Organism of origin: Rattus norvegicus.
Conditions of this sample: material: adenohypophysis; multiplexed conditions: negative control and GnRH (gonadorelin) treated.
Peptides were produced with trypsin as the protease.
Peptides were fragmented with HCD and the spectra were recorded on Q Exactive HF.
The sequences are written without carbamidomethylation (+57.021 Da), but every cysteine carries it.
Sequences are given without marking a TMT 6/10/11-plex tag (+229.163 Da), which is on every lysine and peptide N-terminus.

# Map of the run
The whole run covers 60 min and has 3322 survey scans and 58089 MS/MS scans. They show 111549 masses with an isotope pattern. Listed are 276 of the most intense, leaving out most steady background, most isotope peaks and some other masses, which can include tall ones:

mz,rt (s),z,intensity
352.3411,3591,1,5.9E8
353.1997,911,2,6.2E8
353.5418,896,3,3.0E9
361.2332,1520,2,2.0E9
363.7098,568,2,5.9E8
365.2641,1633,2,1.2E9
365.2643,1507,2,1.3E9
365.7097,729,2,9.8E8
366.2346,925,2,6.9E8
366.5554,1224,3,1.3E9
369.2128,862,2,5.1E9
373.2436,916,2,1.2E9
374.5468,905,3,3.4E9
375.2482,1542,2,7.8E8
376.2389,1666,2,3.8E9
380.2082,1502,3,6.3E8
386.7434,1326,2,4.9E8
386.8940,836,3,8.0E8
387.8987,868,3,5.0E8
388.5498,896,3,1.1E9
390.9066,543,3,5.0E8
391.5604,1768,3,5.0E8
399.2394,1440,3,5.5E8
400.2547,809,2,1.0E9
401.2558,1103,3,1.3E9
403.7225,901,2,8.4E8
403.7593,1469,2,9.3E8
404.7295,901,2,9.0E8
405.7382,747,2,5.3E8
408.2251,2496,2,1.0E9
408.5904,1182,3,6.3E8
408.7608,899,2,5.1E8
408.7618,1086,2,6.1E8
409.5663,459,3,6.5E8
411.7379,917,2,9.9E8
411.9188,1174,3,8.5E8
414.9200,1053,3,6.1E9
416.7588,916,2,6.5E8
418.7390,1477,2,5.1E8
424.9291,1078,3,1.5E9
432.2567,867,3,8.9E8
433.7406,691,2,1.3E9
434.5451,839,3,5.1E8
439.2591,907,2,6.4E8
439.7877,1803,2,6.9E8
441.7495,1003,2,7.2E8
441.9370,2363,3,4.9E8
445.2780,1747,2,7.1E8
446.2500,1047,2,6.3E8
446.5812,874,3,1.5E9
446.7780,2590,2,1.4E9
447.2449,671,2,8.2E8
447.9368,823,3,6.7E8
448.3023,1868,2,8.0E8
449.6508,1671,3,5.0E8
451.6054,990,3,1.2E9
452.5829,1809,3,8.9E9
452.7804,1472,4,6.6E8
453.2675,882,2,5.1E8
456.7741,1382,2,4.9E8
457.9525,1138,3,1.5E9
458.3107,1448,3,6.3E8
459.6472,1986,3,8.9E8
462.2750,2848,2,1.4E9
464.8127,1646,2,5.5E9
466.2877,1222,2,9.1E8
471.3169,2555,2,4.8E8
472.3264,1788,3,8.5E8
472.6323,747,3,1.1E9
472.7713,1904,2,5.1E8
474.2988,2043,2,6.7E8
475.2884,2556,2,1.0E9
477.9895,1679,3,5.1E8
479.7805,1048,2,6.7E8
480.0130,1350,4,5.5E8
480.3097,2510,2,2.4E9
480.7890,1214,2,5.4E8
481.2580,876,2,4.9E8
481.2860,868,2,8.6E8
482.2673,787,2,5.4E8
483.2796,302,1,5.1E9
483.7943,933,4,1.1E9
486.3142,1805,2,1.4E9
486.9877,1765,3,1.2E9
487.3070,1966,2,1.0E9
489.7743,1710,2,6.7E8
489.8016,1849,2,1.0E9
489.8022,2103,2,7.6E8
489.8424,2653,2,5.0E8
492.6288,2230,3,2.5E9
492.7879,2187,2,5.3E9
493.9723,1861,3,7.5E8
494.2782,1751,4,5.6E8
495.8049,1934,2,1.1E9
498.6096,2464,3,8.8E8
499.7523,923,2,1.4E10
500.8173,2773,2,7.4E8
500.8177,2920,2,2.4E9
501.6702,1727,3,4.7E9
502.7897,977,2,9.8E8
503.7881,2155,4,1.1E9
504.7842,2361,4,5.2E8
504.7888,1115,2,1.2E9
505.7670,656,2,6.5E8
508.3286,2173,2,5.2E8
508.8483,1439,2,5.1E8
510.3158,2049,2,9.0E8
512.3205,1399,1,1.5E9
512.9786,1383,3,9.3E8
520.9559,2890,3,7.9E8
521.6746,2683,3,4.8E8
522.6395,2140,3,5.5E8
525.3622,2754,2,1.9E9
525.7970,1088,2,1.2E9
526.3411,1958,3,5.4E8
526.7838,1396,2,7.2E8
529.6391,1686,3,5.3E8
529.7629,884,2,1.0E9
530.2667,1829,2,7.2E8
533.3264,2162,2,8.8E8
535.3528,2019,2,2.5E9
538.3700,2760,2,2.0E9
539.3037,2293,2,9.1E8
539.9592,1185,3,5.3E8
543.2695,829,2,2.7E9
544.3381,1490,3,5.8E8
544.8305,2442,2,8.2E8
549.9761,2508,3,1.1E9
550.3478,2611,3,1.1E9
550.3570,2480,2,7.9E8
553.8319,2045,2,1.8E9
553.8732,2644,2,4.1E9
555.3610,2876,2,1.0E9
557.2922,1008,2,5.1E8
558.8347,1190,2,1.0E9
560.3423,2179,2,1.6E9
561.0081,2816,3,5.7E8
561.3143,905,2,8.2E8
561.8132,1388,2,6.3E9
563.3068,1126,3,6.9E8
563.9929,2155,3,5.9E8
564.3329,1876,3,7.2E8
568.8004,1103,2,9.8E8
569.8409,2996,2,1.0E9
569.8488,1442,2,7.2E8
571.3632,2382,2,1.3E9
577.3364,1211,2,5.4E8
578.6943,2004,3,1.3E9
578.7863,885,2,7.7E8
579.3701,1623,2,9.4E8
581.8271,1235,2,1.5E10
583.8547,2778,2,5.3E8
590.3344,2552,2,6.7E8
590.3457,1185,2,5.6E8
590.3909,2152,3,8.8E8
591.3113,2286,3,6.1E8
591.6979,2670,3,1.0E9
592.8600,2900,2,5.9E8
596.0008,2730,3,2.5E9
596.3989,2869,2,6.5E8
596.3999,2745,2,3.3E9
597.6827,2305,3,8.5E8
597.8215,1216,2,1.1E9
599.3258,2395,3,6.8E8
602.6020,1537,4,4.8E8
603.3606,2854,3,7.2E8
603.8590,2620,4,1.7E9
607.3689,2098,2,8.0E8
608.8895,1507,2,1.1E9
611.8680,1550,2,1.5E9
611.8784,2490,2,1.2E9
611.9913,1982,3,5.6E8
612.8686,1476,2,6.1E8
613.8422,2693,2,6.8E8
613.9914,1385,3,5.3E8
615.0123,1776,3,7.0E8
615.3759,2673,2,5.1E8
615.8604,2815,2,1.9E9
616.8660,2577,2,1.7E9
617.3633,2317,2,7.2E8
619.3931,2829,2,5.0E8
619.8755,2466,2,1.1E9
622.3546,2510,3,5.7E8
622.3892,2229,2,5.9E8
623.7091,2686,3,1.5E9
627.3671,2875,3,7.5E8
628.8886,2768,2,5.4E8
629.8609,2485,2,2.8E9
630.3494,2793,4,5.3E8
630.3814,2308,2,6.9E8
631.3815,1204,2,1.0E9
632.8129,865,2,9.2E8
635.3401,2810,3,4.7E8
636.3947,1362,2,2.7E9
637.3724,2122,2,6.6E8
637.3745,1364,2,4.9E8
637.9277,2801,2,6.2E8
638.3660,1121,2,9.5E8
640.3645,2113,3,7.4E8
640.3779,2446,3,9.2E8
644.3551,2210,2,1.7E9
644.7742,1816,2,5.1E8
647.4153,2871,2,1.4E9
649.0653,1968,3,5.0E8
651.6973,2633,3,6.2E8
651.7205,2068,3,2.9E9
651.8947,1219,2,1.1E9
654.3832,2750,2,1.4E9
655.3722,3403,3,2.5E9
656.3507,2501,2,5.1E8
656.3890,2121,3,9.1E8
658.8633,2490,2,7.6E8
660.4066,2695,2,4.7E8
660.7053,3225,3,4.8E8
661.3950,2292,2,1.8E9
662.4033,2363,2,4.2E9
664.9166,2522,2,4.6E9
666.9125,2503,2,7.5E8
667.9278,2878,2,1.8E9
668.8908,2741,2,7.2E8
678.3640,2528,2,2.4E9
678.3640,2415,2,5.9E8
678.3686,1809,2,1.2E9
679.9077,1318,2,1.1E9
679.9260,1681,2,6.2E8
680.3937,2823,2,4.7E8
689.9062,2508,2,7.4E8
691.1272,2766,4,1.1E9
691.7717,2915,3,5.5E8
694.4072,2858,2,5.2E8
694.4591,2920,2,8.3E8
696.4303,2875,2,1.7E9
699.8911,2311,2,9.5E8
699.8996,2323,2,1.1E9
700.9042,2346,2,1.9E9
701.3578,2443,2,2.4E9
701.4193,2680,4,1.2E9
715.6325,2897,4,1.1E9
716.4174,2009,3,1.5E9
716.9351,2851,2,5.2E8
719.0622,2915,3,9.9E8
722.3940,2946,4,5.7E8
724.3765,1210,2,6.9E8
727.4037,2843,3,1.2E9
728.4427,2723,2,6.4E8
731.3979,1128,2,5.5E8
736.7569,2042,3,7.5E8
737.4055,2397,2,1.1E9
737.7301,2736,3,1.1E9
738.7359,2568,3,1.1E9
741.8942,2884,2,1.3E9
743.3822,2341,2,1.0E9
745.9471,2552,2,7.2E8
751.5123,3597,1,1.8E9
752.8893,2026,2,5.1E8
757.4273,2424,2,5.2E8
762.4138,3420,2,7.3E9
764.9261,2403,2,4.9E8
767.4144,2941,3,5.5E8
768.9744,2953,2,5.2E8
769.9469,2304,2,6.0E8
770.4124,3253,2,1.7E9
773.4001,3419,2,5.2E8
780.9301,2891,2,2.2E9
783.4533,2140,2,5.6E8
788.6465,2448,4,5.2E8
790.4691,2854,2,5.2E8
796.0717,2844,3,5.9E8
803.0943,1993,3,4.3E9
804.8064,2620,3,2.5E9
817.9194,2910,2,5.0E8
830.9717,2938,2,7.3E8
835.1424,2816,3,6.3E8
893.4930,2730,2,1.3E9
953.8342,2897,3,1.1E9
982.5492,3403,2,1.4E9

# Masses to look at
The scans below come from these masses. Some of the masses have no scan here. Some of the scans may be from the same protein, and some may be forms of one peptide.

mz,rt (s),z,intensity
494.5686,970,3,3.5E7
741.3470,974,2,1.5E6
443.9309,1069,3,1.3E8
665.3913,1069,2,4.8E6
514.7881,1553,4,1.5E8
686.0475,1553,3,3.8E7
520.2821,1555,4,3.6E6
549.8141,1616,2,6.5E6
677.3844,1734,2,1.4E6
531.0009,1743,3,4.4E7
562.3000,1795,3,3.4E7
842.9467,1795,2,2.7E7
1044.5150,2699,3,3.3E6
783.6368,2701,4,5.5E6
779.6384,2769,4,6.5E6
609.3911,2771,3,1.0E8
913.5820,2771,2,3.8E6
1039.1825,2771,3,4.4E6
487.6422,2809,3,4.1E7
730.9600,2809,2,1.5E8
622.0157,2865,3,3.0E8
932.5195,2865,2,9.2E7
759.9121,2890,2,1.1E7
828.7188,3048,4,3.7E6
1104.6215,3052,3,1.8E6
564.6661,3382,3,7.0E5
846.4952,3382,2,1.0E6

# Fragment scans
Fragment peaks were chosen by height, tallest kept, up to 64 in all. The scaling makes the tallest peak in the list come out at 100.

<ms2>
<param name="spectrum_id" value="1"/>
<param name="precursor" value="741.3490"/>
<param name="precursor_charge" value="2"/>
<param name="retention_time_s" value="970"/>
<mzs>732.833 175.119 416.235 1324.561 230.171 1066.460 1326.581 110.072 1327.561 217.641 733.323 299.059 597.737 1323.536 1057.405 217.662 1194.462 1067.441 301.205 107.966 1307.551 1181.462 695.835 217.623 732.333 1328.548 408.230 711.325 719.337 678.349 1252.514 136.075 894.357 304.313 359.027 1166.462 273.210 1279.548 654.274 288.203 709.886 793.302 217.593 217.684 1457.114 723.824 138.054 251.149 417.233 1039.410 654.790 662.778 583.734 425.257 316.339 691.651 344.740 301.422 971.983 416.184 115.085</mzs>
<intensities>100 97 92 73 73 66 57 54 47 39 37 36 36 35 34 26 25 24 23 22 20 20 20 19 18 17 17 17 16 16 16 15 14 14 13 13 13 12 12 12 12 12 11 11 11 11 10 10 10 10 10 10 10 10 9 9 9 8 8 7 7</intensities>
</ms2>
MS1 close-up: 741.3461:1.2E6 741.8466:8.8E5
Fragment assignments: 175.119 y1 | 288.203 y2 | 425.257 y3 | 1066.460 y8 | 1181.462 y9 | 301.205 b1 | 416.235 b2 | 793.302 b5 | 894.357 b6 | 1057.405 b7 | 1194.462 b8 | 597.737 b8^2 | 1307.551 b9 | 654.274 b9^2 | 408.230 y3-NH3 | 1039.410 b7-H2O | 273.210 a1 | 732.333 precursor-H2O^2 | 732.833 precursor-NH3^2 | 251.149 int HL | 110.072 H immonium | 136.075 Y immonium
Candidates, best first: {"ADCGCTYHLR": "near certain, 99%"}

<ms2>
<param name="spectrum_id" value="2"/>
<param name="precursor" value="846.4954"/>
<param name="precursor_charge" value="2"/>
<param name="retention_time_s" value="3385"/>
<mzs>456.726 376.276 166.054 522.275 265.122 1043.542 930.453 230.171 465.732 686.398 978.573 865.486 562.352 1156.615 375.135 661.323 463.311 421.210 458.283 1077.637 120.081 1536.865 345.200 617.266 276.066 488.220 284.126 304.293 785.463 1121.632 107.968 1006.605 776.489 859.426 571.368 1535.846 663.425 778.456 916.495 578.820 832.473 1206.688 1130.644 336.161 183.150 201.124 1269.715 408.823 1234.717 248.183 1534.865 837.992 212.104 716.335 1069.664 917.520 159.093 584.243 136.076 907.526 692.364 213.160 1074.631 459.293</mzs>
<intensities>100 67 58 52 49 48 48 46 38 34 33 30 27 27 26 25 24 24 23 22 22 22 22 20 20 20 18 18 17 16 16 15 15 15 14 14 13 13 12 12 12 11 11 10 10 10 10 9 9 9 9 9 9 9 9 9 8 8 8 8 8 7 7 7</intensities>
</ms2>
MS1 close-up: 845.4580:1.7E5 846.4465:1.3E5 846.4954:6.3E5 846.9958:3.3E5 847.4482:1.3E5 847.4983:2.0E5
Fragment assignments: 376.276 y1 | 562.352 y2 | 776.489 y4 | 907.526 y5 | 1006.605 y6 | 1121.632 y7 | 1234.717 y8 | 345.200 b1 | 458.283 b2 | 571.368 b3 | 686.398 b4 | 785.463 b5 | 916.495 b6 | 1130.644 b8 | 837.992 precursor-NH3^2 | 159.093 W immonium | 230.171 tag ion
Candidates, best first: {"DLIDVMTLWK": "near certain, 99%"}

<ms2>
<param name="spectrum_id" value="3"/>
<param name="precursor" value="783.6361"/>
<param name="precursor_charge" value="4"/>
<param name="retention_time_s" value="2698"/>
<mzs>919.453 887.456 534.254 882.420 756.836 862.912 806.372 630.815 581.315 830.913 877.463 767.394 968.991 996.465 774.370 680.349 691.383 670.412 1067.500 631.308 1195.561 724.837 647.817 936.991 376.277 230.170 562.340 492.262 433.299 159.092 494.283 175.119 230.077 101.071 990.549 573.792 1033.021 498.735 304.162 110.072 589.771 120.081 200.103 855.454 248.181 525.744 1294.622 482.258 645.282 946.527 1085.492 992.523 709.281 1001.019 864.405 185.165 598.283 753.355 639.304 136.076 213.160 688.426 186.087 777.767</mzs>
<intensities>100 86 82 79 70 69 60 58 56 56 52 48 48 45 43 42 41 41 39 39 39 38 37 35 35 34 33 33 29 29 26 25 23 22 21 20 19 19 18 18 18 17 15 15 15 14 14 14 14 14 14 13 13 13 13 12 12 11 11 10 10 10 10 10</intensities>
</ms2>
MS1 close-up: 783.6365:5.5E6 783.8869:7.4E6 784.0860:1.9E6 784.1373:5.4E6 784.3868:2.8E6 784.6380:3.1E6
Fragment assignments: 175.119 y1 | 304.162 y2 | 709.281 y5 | 756.836 y10^2 | 806.372 y11^2 | 862.912 y12^2 | 919.453 y13^2 | 968.991 y14^2 | 1033.021 y15^2 | 494.283 b2 | 581.315 b3 | 767.394 b4 | 882.420 b5 | 996.465 b6 | 1067.500 b7 | 1195.561 b8 | 1294.622 b9 | 645.282 y5-CH4SO | 724.837 y10-CH4SO^2 | 774.370 y11-CH4SO^2 | 830.913 y12-CH4SO^2 | 887.456 y13-CH4SO^2 | 936.991 y14-CH4SO^2 | 1001.019 y15-CH4SO^2 | 864.405 b5-H2O | 185.165 int VI-CO | 186.087 int NA | 200.103 int AQ | 213.160 int VI | 230.077 int DN | 101.071 Q immonium | 136.076 Y immonium | 159.092 W immonium | 230.170 tag ion
Candidates, best first: {"TYSWDNAQVILVGNKCDM[Oxidation]EEER": "near certain, 99%"}
Likely also present: DHPYIQYNVLWEEGK, charge 3, m/z 783.75; its peaks: 376.277 y1 | 433.299 y2 | 482.258 b2 | 562.340 y3 | 691.383 y4 | 855.454 b5 | 877.463 y5 | 990.549 y6

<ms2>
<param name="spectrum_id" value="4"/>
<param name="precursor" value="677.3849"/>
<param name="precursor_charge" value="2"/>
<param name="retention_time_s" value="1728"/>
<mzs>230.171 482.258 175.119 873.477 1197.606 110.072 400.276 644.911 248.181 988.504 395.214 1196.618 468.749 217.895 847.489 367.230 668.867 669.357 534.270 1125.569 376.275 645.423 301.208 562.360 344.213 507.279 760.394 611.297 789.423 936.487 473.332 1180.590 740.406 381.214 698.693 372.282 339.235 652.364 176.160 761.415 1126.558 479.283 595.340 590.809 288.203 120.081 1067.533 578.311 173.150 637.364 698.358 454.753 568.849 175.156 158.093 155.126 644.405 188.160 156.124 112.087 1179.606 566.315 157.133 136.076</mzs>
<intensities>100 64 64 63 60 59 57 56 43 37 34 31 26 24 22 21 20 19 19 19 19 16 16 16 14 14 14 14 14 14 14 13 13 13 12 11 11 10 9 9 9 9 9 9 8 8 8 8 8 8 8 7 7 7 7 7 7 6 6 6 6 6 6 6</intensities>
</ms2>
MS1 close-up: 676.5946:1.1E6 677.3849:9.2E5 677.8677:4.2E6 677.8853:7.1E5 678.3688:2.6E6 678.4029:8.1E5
Fragment assignments: 376.275 y1 | 637.364 y3 | 847.489 y5 | 344.213 b1 | 507.279 b2 | 479.283 a2 | 668.867 precursor-NH3^2 | 136.076 Y immonium | 230.171 tag ion
Candidates, best first: {"NYPLTCK": "very likely, 90%"}
Likely also present: HDLGHFMLR, charge 2, m/z 677.87; its peaks: 175.119 y1 | 288.203 y2 | 482.258 b2 | 566.315 y4 | 595.340 b3 | 652.364 b4 | 760.394 y6 | 789.423 b5 | 873.477 y7 | 936.487 b6 | 988.504 y8 | 1067.533 b7

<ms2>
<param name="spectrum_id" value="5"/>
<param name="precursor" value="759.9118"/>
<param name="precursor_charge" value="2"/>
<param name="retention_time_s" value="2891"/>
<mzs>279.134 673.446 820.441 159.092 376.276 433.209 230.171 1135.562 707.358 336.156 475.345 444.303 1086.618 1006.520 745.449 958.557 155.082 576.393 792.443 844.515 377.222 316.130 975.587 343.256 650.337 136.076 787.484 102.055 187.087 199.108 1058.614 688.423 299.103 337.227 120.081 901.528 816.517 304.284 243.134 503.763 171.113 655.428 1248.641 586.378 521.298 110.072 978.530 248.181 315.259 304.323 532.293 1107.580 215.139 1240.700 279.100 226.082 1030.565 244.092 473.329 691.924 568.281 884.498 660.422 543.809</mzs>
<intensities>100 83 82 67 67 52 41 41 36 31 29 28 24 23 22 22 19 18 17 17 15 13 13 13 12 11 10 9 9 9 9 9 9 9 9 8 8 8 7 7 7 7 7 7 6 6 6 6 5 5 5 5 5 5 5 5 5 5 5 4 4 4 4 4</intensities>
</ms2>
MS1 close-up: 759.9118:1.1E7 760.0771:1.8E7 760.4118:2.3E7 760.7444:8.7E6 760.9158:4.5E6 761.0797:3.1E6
Fragment assignments: 279.134 y2 | 336.156 y3 | 433.209 y4 | 343.256 b1 | 444.303 b2 | 688.423 b4 | 745.449 b5 | 844.515 b6 | 958.557 b7 | 1086.618 b8 | 1240.700 b10 | 315.259 a1 | 816.517 a6 | 120.081 F immonium | 136.076 Y immonium | 230.171 tag ion
Candidates, best first: {"ITPFGVNQPGPY": "near certain, 99%"}

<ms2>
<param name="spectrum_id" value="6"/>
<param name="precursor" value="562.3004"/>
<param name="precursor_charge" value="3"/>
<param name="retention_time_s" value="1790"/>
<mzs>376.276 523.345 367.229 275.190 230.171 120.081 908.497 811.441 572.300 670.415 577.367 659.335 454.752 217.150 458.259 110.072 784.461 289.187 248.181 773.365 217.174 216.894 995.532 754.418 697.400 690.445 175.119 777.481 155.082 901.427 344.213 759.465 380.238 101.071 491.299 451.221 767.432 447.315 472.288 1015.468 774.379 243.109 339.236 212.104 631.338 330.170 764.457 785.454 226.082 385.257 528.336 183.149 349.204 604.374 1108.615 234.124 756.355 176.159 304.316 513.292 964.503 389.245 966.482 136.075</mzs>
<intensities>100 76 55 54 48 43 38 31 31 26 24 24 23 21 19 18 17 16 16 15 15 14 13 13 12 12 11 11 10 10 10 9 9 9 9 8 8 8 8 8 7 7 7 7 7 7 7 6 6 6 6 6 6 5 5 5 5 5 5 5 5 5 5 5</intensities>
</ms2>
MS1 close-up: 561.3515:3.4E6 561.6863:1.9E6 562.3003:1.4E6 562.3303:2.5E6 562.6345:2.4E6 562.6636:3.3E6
Fragment assignments: 376.276 y1 | 523.345 y2 | 670.415 y3 | 784.461 y4 | 344.213 b1 | 458.259 b2 | 572.300 b3 | 659.335 b4 | 773.365 b5 | 901.427 b6 | 1015.468 b7 | 767.432 y4-NH3 | 756.355 b5-NH3 | 631.338 a4 | 101.071 Q immonium | 120.081 F immonium | 230.171 tag ion
Candidates, best first: {"NNNSNQNFFK": "near certain, 99%"}
Likely also present: HPLLSPGGPQSPLR, charge 3, m/z 562.33; its peaks: 175.119 y1 | 385.257 y3 | 472.288 y4 | 577.367 b3 | 697.400 y6 | 754.418 y7 | 777.481 b5 | 811.441 y8 | 908.497 y9 | 995.532 y10 | 1108.615 y11

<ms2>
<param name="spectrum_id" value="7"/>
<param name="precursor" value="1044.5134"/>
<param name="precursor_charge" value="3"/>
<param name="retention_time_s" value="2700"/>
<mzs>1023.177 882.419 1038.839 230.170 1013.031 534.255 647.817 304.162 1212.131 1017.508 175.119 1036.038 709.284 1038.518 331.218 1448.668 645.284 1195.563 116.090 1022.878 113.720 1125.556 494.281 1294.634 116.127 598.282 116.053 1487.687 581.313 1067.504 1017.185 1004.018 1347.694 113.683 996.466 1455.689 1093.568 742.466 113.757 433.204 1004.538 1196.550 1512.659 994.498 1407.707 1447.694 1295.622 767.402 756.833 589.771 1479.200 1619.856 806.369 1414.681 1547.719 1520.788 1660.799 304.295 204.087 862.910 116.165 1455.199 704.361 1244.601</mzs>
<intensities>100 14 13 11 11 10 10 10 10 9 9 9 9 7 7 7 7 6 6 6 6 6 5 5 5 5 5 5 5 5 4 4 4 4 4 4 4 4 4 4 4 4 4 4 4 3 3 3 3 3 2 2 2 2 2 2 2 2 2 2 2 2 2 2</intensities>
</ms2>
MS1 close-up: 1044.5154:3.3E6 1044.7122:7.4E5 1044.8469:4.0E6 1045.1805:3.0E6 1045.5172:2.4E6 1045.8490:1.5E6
The same neutral mass as scan 3, at another charge and at about the same time. Shared peaks include that scan's b8, b9, y1, y2, y5, y10^2, y11^2 and y12^2.
Fragment assignments: 175.119 y1 | 304.162 y2 | 433.204 y3 | 709.284 y5 | 1512.659 y10 | 756.833 y10^2 | 806.369 y11^2 | 862.910 y12^2 | 1125.556 y17^2 | 331.218 b1 | 494.281 b2 | 581.313 b3 | 767.402 b4 | 882.419 b5 | 996.466 b6 | 1067.504 b7 | 1195.563 b8 | 1294.634 b9 | 1407.707 b10 | 1520.788 b11 | 1619.856 b12 | 1212.131 b17^2 | 1414.681 b20^2 | 1479.200 b21^2 | 645.284 y5-CH4SO | 1448.668 y10-CH4SO | 1023.177 precursor-CH4SO^3 | 1038.518 precursor-H2O^3 | 1038.839 precursor-NH3^3 | 230.170 tag ion
Candidates, best first: {"TYSWDNAQVILVGNKCDM[Oxidation]EEER": "near certain, 99%"}

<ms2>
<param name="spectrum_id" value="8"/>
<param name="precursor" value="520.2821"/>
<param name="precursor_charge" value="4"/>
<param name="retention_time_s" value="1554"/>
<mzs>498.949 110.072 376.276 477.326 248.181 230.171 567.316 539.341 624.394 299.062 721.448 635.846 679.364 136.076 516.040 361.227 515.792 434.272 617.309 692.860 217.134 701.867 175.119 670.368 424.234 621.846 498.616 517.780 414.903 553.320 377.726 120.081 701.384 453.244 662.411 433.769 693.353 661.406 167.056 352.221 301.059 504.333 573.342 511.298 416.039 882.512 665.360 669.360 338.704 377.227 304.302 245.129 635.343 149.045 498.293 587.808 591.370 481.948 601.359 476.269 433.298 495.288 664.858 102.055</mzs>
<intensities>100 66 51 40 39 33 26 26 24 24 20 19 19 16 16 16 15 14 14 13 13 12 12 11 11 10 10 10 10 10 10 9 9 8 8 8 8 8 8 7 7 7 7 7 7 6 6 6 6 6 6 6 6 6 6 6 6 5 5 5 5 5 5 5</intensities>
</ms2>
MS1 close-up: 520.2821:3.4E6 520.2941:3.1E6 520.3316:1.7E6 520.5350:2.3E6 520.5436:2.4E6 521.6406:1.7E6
Fragment assignments: -
Candidates, best first: not identified

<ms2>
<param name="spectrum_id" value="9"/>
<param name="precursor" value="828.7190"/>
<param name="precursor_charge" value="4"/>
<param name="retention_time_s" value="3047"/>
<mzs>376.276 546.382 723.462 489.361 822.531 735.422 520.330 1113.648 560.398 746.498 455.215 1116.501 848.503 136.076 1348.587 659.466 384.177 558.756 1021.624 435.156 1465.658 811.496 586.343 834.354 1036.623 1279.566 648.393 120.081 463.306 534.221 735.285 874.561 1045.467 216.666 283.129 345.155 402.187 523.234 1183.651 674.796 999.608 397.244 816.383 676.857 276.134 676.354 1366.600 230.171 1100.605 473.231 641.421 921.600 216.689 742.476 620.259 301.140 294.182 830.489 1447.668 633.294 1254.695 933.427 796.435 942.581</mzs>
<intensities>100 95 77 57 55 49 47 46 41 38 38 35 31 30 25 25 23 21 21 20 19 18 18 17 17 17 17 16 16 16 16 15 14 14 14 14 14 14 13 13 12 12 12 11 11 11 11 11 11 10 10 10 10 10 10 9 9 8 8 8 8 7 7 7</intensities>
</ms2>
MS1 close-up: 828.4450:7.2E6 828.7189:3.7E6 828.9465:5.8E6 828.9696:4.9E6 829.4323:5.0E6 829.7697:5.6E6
Fragment assignments: 376.276 y1 | 463.306 y2 | 520.330 y3 | 648.393 y4 | 735.422 y5 | 848.503 y6 | 641.421 b4 | 742.476 b5 | 942.581 b7 | 999.608 b8 | 1113.648 b9 | 830.489 y6-H2O | 811.496 b6-H2O | 294.182 int PPV | 397.244 int PVSL | 230.171 tag ion
Candidates, best first: {"VQLATSIGNPPVSLLQQCTNILSQGSK": "very likely, 90%"}

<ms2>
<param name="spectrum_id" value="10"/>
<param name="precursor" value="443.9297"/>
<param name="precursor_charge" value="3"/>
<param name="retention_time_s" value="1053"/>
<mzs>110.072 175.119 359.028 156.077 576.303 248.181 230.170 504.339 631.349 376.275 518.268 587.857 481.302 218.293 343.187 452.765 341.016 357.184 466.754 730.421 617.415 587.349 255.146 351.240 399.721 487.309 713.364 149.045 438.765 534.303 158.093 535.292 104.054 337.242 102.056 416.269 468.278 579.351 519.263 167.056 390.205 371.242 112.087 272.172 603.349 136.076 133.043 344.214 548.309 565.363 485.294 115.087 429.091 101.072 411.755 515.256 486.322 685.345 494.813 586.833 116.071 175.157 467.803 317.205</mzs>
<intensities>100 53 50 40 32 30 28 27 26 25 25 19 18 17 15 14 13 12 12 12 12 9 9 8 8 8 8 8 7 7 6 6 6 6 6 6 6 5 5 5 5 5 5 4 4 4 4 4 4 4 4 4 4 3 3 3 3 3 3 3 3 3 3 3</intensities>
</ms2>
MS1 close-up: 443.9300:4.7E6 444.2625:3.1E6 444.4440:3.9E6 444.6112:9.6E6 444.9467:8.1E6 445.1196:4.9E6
Fragment assignments: 376.275 y1 | 504.339 y2 | 617.415 y3 | 317.205 b1 | 416.269 b2 | 576.303 b3 | 713.364 b4 | 357.184 b4^2 | 486.322 y2-H2O | 487.309 y2-NH3 | 548.309 a3 | 101.072 Q immonium | 110.072 H immonium | 133.043 C(cam) immonium | 230.170 tag ion
Candidates, best first: {"SVCHLQK": "near certain, 99%"}

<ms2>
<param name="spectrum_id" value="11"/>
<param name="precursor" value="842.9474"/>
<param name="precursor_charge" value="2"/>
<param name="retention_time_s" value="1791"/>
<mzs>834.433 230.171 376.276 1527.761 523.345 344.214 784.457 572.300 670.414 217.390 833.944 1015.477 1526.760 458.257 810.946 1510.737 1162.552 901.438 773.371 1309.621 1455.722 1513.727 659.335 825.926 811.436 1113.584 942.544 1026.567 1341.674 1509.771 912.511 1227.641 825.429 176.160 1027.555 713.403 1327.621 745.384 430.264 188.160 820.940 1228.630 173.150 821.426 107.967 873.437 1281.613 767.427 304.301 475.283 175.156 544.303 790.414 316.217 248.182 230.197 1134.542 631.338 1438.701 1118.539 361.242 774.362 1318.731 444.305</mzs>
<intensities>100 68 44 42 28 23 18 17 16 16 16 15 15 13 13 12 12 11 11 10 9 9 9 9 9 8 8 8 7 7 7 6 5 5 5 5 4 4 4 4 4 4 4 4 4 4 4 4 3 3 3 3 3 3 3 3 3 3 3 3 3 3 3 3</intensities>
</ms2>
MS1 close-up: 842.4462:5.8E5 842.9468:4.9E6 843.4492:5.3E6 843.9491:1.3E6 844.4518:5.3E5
The same neutral mass as scan 6, at another charge and at about the same time. Recurring here: scan 6's b4, b5, b6, b7, y1, y2, y3 and y4.
Fragment assignments: 376.276 y1 | 523.345 y2 | 670.414 y3 | 784.457 y4 | 912.511 y5 | 1026.567 y6 | 1113.584 y7 | 1227.641 y8 | 1341.674 y9 | 344.214 b1 | 458.257 b2 | 572.300 b3 | 659.335 b4 | 773.371 b5 | 901.438 b6 | 1015.477 b7 | 1162.552 b8 | 1309.621 b9 | 767.427 y4-NH3 | 316.217 a1 | 430.264 a2 | 544.303 a3 | 631.338 a4 | 745.384 a5 | 873.437 a6 | 1281.613 a9 | 833.944 precursor-H2O^2 | 834.433 precursor-NH3^2 | 230.171 tag ion
Candidates, best first: {"NNNSNQNFFK": "near certain, 99%"}

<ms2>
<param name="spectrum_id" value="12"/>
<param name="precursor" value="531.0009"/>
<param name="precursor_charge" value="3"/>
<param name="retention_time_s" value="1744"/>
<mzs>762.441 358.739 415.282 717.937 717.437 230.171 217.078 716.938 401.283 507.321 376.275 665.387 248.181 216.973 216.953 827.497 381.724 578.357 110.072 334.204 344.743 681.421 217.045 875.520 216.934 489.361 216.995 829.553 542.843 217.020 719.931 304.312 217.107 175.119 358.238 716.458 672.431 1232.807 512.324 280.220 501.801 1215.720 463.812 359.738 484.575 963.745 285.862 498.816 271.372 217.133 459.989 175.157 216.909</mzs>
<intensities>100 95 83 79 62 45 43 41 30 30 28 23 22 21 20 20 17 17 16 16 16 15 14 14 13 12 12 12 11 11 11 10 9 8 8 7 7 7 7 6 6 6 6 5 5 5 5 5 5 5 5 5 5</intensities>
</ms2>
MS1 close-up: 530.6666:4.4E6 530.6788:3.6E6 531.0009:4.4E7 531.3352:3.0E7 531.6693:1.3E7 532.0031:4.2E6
Fragment assignments: 376.275 y1 | 507.321 y2 | 578.357 y3 | 665.387 y4 | 762.441 y5 | 381.724 y5^2 | 875.520 y6 | 358.739 b2^2 | 829.553 b3 | 415.282 b3^2 | 463.812 b4^2 | 542.843 b6^2 | 1215.720 b7 | 498.816 b5-NH3^2 | 230.171 tag ion
Candidates, best first: {"KELPSAMK": "near certain, 99%"}

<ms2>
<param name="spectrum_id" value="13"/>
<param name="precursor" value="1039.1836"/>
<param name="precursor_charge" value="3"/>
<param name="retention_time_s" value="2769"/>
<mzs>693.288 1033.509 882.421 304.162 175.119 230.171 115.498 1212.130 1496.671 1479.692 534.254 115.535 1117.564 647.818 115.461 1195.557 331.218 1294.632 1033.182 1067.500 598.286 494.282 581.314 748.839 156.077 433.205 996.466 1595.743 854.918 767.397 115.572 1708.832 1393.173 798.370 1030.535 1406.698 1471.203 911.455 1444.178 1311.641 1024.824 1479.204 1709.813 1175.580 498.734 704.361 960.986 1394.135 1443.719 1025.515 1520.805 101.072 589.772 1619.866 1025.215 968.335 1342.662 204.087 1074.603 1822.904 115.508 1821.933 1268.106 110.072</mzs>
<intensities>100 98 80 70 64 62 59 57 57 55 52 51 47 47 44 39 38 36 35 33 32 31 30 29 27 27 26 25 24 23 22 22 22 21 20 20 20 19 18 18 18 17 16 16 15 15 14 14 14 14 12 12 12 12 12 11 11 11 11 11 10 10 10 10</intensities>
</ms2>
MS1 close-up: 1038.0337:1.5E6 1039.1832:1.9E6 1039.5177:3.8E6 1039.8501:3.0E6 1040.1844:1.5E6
Against scan 3, the neutral mass is about 15.99 Da lighter. The peaks in common include that scan's b4, b5, b6, b7, b8, b9, y1 and y2. Shifted by that mass, divided by the ion's charge: scan 3's y5 to 693.288, y10^2 to 748.839, y11^2 to 798.370, y12^2 to 854.918, y13^2 to 911.455.
Fragment assignments: 175.119 y1 | 304.162 y2 | 433.205 y3 | 693.288 y5 | 968.335 y7 | 1496.671 y10 | 748.839 y10^2 | 1595.743 y11 | 798.370 y11^2 | 1708.832 y12 | 854.918 y12^2 | 1821.933 y13 | 911.455 y13^2 | 960.986 y14^2 | 1117.564 y17^2 | 1268.106 y19^2 | 1311.641 y20^2 | 1393.173 y21^2 | 331.218 b1 | 494.282 b2 | 581.314 b3 | 767.397 b4 | 882.421 b5 | 996.466 b6 | 1067.500 b7 | 1195.557 b8 | 1294.632 b9 | 1520.805 b11 | 1619.866 b12 | 1074.603 b15^2 | 1212.130 b17^2 | 1406.698 b20^2 | 1471.203 b21^2 | 1033.182 precursor-H2O^3 | 1033.509 precursor-NH3^3 | 101.072 Q immonium | 230.171 tag ion
Candidates, best first: {"TYSWDNAQVILVGNKCDMEEER": "near certain, 99%"}

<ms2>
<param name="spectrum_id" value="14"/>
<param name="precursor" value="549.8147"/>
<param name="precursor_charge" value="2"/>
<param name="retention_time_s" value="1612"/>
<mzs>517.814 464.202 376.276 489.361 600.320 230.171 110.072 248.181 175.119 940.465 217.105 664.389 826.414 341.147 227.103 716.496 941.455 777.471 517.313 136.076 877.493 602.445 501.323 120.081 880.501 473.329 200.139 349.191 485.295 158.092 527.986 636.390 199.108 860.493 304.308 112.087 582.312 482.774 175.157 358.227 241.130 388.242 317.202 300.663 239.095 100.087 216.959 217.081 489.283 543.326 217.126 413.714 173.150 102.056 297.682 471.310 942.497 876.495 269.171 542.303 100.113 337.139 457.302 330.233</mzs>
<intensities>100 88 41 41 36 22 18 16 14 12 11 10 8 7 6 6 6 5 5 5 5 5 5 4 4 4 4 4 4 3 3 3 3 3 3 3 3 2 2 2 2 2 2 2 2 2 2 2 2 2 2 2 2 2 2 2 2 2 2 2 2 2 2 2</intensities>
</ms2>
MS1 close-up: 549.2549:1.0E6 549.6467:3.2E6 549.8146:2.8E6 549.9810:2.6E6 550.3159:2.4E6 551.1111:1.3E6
Fragment assignments: 175.119 y1 | 317.202 b1 | 388.242 b2 | 501.323 b3 | 664.389 b4 | 777.471 b5 | 158.092 y1-NH3 | 473.329 a3 | 636.390 a4 | 517.814 precursor-CH4SO^2 | 112.087 R-NH3 immonium | 136.076 Y immonium | 230.171 tag ion
Candidates, best first: {"SAIYLM[Oxidation]R": "very likely, 90%"}

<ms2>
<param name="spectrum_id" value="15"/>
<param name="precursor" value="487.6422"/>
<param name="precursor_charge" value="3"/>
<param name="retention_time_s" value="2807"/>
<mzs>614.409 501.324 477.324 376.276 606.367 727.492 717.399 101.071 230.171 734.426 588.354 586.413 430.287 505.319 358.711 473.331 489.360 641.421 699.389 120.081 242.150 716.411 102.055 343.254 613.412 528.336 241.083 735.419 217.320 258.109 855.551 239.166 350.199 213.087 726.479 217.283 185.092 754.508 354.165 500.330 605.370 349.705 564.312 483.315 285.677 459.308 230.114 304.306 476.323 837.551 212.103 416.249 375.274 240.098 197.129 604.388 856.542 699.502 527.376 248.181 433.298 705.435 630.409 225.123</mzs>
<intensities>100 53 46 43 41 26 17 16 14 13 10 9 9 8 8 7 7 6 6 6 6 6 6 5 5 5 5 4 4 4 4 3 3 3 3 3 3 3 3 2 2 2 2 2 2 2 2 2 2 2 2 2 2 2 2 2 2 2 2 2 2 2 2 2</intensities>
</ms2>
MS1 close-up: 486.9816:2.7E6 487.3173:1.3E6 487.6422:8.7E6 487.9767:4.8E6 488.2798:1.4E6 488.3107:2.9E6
Fragment assignments: 376.276 y1 | 477.324 y2 | 239.166 y2^2 | 606.367 y3 | 734.426 y4 | 343.254 b1 | 430.287 b2 | 501.324 b3 | 614.409 b4 | 727.492 b5 | 855.551 b6 | 588.354 y3-H2O | 716.411 y4-H2O | 717.399 y4-NH3 | 358.711 y4-H2O^2 | 483.315 b3-H2O | 473.331 a3 | 586.413 a4 | 699.502 a5 | 230.114 int QE-CO | 240.098 int QE-H2O | 242.150 int LQ | 258.109 int QE | 101.071 Q immonium | 102.055 E immonium | 230.171 tag ion
Candidates, best first: {"LSALLQETK": "near certain, 99%"}

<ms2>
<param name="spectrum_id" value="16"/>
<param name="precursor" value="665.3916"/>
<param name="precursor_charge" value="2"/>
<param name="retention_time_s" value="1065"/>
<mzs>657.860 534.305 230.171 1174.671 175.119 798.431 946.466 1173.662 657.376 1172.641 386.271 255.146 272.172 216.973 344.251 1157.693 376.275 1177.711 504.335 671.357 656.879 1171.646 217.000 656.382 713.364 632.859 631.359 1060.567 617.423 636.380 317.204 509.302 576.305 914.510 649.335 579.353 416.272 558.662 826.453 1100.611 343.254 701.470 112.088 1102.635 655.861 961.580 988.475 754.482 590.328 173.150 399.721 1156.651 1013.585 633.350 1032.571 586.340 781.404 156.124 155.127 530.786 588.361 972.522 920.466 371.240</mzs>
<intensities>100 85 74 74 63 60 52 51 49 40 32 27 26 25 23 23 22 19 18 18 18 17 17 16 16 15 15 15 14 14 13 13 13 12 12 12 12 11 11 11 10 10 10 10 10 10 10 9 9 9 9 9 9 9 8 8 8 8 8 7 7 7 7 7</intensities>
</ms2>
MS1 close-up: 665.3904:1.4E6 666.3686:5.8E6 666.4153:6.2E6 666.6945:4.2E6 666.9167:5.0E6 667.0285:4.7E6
The same neutral mass as scan 10, in a different charge state and at about the same time. Recurring here: that scan's b1, b2, b3, b4, y1, y2 and y3.
Fragment assignments: 376.275 y1 | 504.335 y2 | 617.423 y3 | 754.482 y4 | 914.510 y5 | 1013.585 y6 | 317.204 b1 | 416.272 b2 | 576.305 b3 | 713.364 b4 | 826.453 b5 | 656.382 precursor-H2O^2 | 656.879 precursor-NH3^2 | 230.171 tag ion
Candidates, best first: {"SVCHLQK": "very likely, 90%"}

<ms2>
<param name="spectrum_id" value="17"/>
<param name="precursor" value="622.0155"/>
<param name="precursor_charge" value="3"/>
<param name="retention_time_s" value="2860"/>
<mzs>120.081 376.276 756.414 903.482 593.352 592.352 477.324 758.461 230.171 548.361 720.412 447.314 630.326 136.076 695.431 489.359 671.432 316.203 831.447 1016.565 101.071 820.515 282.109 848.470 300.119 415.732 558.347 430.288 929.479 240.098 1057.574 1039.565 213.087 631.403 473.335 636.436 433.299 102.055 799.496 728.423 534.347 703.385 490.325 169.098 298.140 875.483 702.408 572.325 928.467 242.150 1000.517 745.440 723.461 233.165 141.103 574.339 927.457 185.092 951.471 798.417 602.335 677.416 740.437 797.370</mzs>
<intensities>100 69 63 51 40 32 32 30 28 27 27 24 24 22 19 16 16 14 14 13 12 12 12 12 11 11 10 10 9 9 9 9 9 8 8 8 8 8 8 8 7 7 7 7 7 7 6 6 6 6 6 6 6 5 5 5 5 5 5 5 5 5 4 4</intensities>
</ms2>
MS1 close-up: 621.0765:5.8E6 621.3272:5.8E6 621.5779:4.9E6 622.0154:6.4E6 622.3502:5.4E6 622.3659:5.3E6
Fragment assignments: 376.276 y1 | 477.324 y2 | 592.352 y3 | 720.412 y4 | 848.470 y5 | 430.288 b2 | 593.352 b3 | 756.414 b4 | 903.482 b5 | 1016.565 b6 | 574.339 y3-H2O | 703.385 y4-NH3 | 831.447 y5-NH3 | 415.732 y5-H2O^2 | 728.423 a4 | 875.483 a5 | 242.150 int IQ | 101.071 Q immonium | 120.081 F immonium | 136.076 Y immonium | 230.171 tag ion
Candidates, best first: {"SLYYFIQQDTK": "near certain, 99%"}
Likely also present: SPSEPAEFCAQLDPSFIK, charge 4, m/z 621.08; its peaks: 489.359 y2 | 630.326 b4 | 723.461 y4 | 798.417 b6 | 820.515 y5

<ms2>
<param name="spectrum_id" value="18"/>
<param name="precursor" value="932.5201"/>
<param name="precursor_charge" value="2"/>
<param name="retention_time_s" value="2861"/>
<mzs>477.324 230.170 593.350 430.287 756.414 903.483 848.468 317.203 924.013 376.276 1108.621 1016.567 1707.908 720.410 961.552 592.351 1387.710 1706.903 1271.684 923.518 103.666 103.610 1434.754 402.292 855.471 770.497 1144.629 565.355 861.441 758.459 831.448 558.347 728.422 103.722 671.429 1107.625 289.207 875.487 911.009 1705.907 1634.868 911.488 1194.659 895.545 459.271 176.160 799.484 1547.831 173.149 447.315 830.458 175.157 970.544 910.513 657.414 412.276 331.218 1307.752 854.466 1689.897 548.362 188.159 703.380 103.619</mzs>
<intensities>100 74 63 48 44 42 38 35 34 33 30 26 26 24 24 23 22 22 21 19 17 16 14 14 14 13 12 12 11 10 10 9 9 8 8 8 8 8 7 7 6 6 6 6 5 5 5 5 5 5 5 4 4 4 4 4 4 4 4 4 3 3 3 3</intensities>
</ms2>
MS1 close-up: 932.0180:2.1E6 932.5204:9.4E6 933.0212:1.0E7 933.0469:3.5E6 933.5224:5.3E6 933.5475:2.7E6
Same neutral mass as scan 17, in a different charge state and at about the same time. Recurring here: that scan's b4, b5, b6, y1, y2, y3, y4 and y5.
Fragment assignments: 376.276 y1 | 477.324 y2 | 592.351 y3 | 720.410 y4 | 848.468 y5 | 961.552 y6 | 1108.621 y7 | 1271.684 y8 | 1434.754 y9 | 1547.831 y10 | 317.203 b1 | 430.287 b2 | 593.350 b3 | 756.414 b4 | 903.483 b5 | 1016.567 b6 | 1144.629 b7 | 1387.710 b9 | 703.380 y4-NH3 | 830.458 y5-H2O | 831.448 y5-NH3 | 412.276 b2-H2O | 289.207 a1 | 402.292 a2 | 565.355 a3 | 728.422 a4 | 875.487 a5 | 923.518 precursor-H2O^2 | 230.170 tag ion | 924.013 precursor-H2O^2 M+1
Candidates, best first: {"SLYYFIQQDTK": "near certain, 99%"}

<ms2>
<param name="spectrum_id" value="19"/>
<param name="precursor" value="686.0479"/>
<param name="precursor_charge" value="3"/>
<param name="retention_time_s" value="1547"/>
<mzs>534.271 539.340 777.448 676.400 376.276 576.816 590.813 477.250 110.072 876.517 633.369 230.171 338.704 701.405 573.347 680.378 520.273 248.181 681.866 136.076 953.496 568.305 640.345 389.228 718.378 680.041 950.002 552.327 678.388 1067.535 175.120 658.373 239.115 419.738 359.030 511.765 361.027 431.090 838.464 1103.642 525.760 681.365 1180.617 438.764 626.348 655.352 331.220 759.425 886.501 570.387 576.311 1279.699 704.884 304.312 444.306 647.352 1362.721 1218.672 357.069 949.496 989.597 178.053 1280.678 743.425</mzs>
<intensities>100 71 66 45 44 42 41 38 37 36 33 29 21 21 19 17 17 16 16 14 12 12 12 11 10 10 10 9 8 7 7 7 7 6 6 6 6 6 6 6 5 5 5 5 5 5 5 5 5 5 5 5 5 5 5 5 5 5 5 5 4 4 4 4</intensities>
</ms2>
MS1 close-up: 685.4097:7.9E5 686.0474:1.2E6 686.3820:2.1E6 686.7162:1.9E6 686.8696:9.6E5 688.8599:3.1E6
Fragment assignments: 376.276 y1 | 539.340 y2 | 676.400 y3 | 338.704 y3^2 | 777.448 y4 | 389.228 y4^2 | 876.517 y5 | 438.764 y5^2 | 989.597 y6 | 1103.642 y7 | 552.327 y7^2 | 1218.672 y8 | 331.220 b1 | 444.306 b2 | 573.347 b3 | 701.405 b4 | 838.464 b5 | 419.738 b5^2 | 953.496 b6 | 477.250 b6^2 | 1067.535 b7 | 534.271 b7^2 | 1180.617 b8 | 590.813 b8^2 | 1279.699 b9 | 640.345 b9^2 | 525.760 b7-NH3^2 | 1362.721 b10-H2O | 681.866 b10-H2O^2 | 680.041 precursor-H2O^3 | 680.378 precursor-NH3^3 | 239.115 int TH | 110.072 H immonium | 136.076 Y immonium | 230.171 tag ion
Candidates, best first: {"TLEQHDNIVTHYK": "near certain, 99%"}

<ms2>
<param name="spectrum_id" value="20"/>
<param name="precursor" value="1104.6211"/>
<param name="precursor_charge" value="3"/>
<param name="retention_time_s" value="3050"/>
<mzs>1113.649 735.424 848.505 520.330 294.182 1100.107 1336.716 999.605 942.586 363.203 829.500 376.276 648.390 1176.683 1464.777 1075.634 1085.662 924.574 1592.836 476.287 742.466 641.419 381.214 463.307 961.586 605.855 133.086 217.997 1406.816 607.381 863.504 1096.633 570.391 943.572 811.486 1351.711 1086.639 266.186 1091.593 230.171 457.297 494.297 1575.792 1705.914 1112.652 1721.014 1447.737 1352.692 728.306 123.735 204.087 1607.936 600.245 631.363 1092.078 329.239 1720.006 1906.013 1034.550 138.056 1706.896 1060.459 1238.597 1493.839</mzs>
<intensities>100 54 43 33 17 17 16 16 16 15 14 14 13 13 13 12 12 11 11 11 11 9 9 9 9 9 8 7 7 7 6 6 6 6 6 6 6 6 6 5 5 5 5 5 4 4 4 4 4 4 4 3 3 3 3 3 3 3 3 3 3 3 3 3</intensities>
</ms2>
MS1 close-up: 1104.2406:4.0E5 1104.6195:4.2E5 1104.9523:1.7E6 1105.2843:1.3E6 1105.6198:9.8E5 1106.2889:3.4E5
Same neutral mass as scan 9, at another charge and at about the same time. Recurring here: that scan's b8, b9, y1, y2, y3, y4, y5 and y6.
Fragment assignments: 376.276 y1 | 463.307 y2 | 520.330 y3 | 648.390 y4 | 735.424 y5 | 848.505 y6 | 961.586 y7 | 1075.634 y8 | 1176.683 y9 | 1336.716 y10 | 1464.777 y11 | 1592.836 y12 | 1705.914 y13 | 1906.013 y15 | 1100.107 y18^2 | 329.239 b1 | 457.297 b2 | 641.419 b4 | 742.466 b5 | 829.500 b6 | 942.586 b7 | 999.605 b8 | 1113.649 b9 | 1406.816 b12 | 1720.006 b15 | 631.363 y4-NH3 | 943.572 y7-H2O | 1447.737 y11-NH3 | 1575.792 y12-NH3 | 1091.593 y18-NH3^2 | 811.486 b6-H2O | 924.574 b7-H2O | 1096.633 b9-NH3 | 294.182 int PPV | 381.214 int PPVS | 494.297 int PPVSL | 607.381 int PPVSLL | 230.171 tag ion | 1721.014 b15 M+1
Candidates, best first: {"VQLATSIGNPPVSLLQQCTNILSQGSK": "near certain, 99%"}

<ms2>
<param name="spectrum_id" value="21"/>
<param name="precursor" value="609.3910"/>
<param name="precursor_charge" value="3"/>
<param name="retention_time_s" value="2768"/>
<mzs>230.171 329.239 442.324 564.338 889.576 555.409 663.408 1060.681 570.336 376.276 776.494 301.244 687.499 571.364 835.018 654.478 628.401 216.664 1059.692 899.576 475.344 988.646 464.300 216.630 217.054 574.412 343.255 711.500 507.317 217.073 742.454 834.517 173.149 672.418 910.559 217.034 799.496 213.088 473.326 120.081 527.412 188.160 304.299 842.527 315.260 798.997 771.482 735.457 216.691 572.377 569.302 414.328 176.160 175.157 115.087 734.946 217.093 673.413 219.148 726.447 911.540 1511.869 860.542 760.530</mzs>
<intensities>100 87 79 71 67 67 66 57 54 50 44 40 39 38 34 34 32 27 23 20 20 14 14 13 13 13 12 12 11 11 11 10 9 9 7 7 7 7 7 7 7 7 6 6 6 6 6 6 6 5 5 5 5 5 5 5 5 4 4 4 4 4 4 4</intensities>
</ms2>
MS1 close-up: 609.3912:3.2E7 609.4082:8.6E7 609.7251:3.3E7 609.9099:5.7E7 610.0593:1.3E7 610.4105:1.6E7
Fragment assignments: 376.276 y1 | 475.344 y2 | 574.412 y3 | 687.499 y4 | 899.576 y6 | 628.401 y9^2 | 742.454 y11^2 | 343.255 b1 | 571.364 b3 | 672.418 b4 | 771.482 b5 | 464.300 b6^2 | 570.336 b8^2 | 910.559 b6-NH3 | 315.260 a1 | 230.171 tag ion
Candidates, best first: {"LLDTVRPDIVVK": "near certain, 99%"}
Likely also present: VLIVGMK, charge 2, m/z 609.41; its peaks: 442.324 b2 | 507.317 y2 | 555.409 b3 | 564.338 y3 | 654.478 b4 | 663.408 y4 | 711.500 b5 | 776.494 y5 | 889.576 y6

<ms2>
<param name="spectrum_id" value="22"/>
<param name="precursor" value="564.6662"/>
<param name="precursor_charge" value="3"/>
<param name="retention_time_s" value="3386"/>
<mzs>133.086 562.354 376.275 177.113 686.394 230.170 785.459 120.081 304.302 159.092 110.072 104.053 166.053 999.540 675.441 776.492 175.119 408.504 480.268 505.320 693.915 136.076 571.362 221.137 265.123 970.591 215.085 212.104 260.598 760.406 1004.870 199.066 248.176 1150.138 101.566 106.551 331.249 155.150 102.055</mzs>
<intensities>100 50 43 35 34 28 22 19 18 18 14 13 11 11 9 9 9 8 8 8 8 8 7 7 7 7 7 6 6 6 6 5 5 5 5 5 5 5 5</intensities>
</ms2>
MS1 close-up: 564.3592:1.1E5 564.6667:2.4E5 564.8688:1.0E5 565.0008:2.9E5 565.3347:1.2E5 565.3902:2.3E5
The same neutral mass as scan 2, in a different charge state and at about the same time. Recurring here: scan 2's b3, b4, b5, y1, y2 and y4.
Fragment assignments: 376.275 y1 | 562.354 y2 | 675.441 y3 | 776.492 y4 | 571.362 b3 | 686.394 b4 | 785.459 b5 | 999.540 b7-H2O | 104.053 M immonium | 159.092 W immonium | 230.170 tag ion
Candidates, best first: {"DLIDVMTLWK": "near certain, 99%"}

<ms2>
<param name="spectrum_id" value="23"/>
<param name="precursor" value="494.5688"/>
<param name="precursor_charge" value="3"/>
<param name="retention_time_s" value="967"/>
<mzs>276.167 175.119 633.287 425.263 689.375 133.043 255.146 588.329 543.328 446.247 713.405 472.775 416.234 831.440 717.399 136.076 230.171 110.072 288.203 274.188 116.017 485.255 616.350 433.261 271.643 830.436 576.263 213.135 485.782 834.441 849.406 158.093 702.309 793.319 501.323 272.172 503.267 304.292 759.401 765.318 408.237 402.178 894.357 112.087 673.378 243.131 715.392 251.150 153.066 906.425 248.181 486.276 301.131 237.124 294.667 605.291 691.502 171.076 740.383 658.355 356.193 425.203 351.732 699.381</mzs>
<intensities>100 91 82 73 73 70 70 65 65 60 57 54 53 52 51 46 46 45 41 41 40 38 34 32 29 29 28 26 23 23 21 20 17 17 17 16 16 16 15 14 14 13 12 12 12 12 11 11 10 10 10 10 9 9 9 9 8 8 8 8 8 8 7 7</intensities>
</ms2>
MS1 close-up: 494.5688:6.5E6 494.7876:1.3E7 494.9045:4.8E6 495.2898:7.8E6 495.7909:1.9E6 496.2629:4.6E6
Same neutral mass as scan 1, at another charge and at about the same time. Shared peaks include scan 1's b2, b5, y1, y2 and y3.
Fragment assignments: 175.119 y1 | 288.203 y2 | 425.263 y3 | 213.135 y3^2 | 588.329 y4 | 294.667 y4^2 | 689.375 y5 | 849.406 y6 | 425.203 y6^2 | 906.425 y7 | 416.234 b2 | 576.263 b3 | 633.287 b4 | 793.319 b5 | 158.093 y1-NH3 | 408.237 y3-NH3 | 605.291 a4 | 765.318 a5 | 402.178 int TYH | 110.072 H immonium | 112.087 R-NH3 immonium | 133.043 C(cam) immonium | 136.076 Y immonium | 230.171 tag ion
Candidates, best first: {"ADCGCTYHLR": "near certain, 99%"}

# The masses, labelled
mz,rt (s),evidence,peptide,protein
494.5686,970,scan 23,ADCGCTYHLR,Fbxo6
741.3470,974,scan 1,ADCGCTYHLR,Fbxo6
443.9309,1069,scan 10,SVCHLQK,Anxa2
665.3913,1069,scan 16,SVCHLQK,Anxa2
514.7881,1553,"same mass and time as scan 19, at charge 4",TLEQHDNIVTHYK,Uso1
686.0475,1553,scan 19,TLEQHDNIVTHYK,Uso1
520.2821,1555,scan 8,not assigned,-
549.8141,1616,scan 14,SAIYLM[Oxidation]R,Itfg1
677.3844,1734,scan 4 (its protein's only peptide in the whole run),NYPLTCK,Fchsd2 (rests on one peptide)
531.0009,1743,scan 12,KELPSAMK,Anxa2
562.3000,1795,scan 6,NNNSNQNFFK,Uso1
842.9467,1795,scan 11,NNNSNQNFFK,Uso1
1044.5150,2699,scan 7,TYSWDNAQVILVGNKCDM[Oxidation]EEER,Rab3b
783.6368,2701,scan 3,TYSWDNAQVILVGNKCDM[Oxidation]EEER,Rab3b
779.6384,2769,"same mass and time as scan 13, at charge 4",TYSWDNAQVILVGNKCDMEEER,Rab3b
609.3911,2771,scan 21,LLDTVRPDIVVK,Fbxo6
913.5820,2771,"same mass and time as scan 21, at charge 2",LLDTVRPDIVVK,Fbxo6
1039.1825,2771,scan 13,TYSWDNAQVILVGNKCDMEEER,Rab3b
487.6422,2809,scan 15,LSALLQETK,Uso1
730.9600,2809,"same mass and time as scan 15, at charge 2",LSALLQETK,Uso1
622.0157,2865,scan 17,SLYYFIQQDTK,Anxa2
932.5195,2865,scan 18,SLYYFIQQDTK,Anxa2
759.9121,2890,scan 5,ITPFGVNQPGPY,Itfg1
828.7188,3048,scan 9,VQLATSIGNPPVSLLQQCTNILSQGSK,Uso1
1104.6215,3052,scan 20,VQLATSIGNPPVSLLQQCTNILSQGSK,Uso1
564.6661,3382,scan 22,DLIDVMTLWK,Fbxo6
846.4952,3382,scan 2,DLIDVMTLWK,Fbxo6

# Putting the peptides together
- Scans 1, 2, 21, 22 and 23: 3 peptides of F-box only protein 6 (Fbxo6, Q923V4). These scans cover residues 37-46, 148-159 and 166-175 of its 284 residues.
- Scans 5 and 14: 2 peptides of T-cell immunomodulatory protein (Itfg1, Q8R4E1). These scans cover residues 286-292 and 455-466 of its 610 residues.
- Scans 6, 9, 11, 15, 19 and 20: 4 peptides of General vesicular transport factor p115 (Uso1, P41542). These scans cover residues 242-251, 461-487, 644-656 and 850-858 of its 959 residues.
- Scans 10, 12, 16, 17 and 18: 3 peptides of Annexin A2 (Anxa2, Q07936). These scans cover residues 81-88, 221-227 and 314-324 of its 339 residues.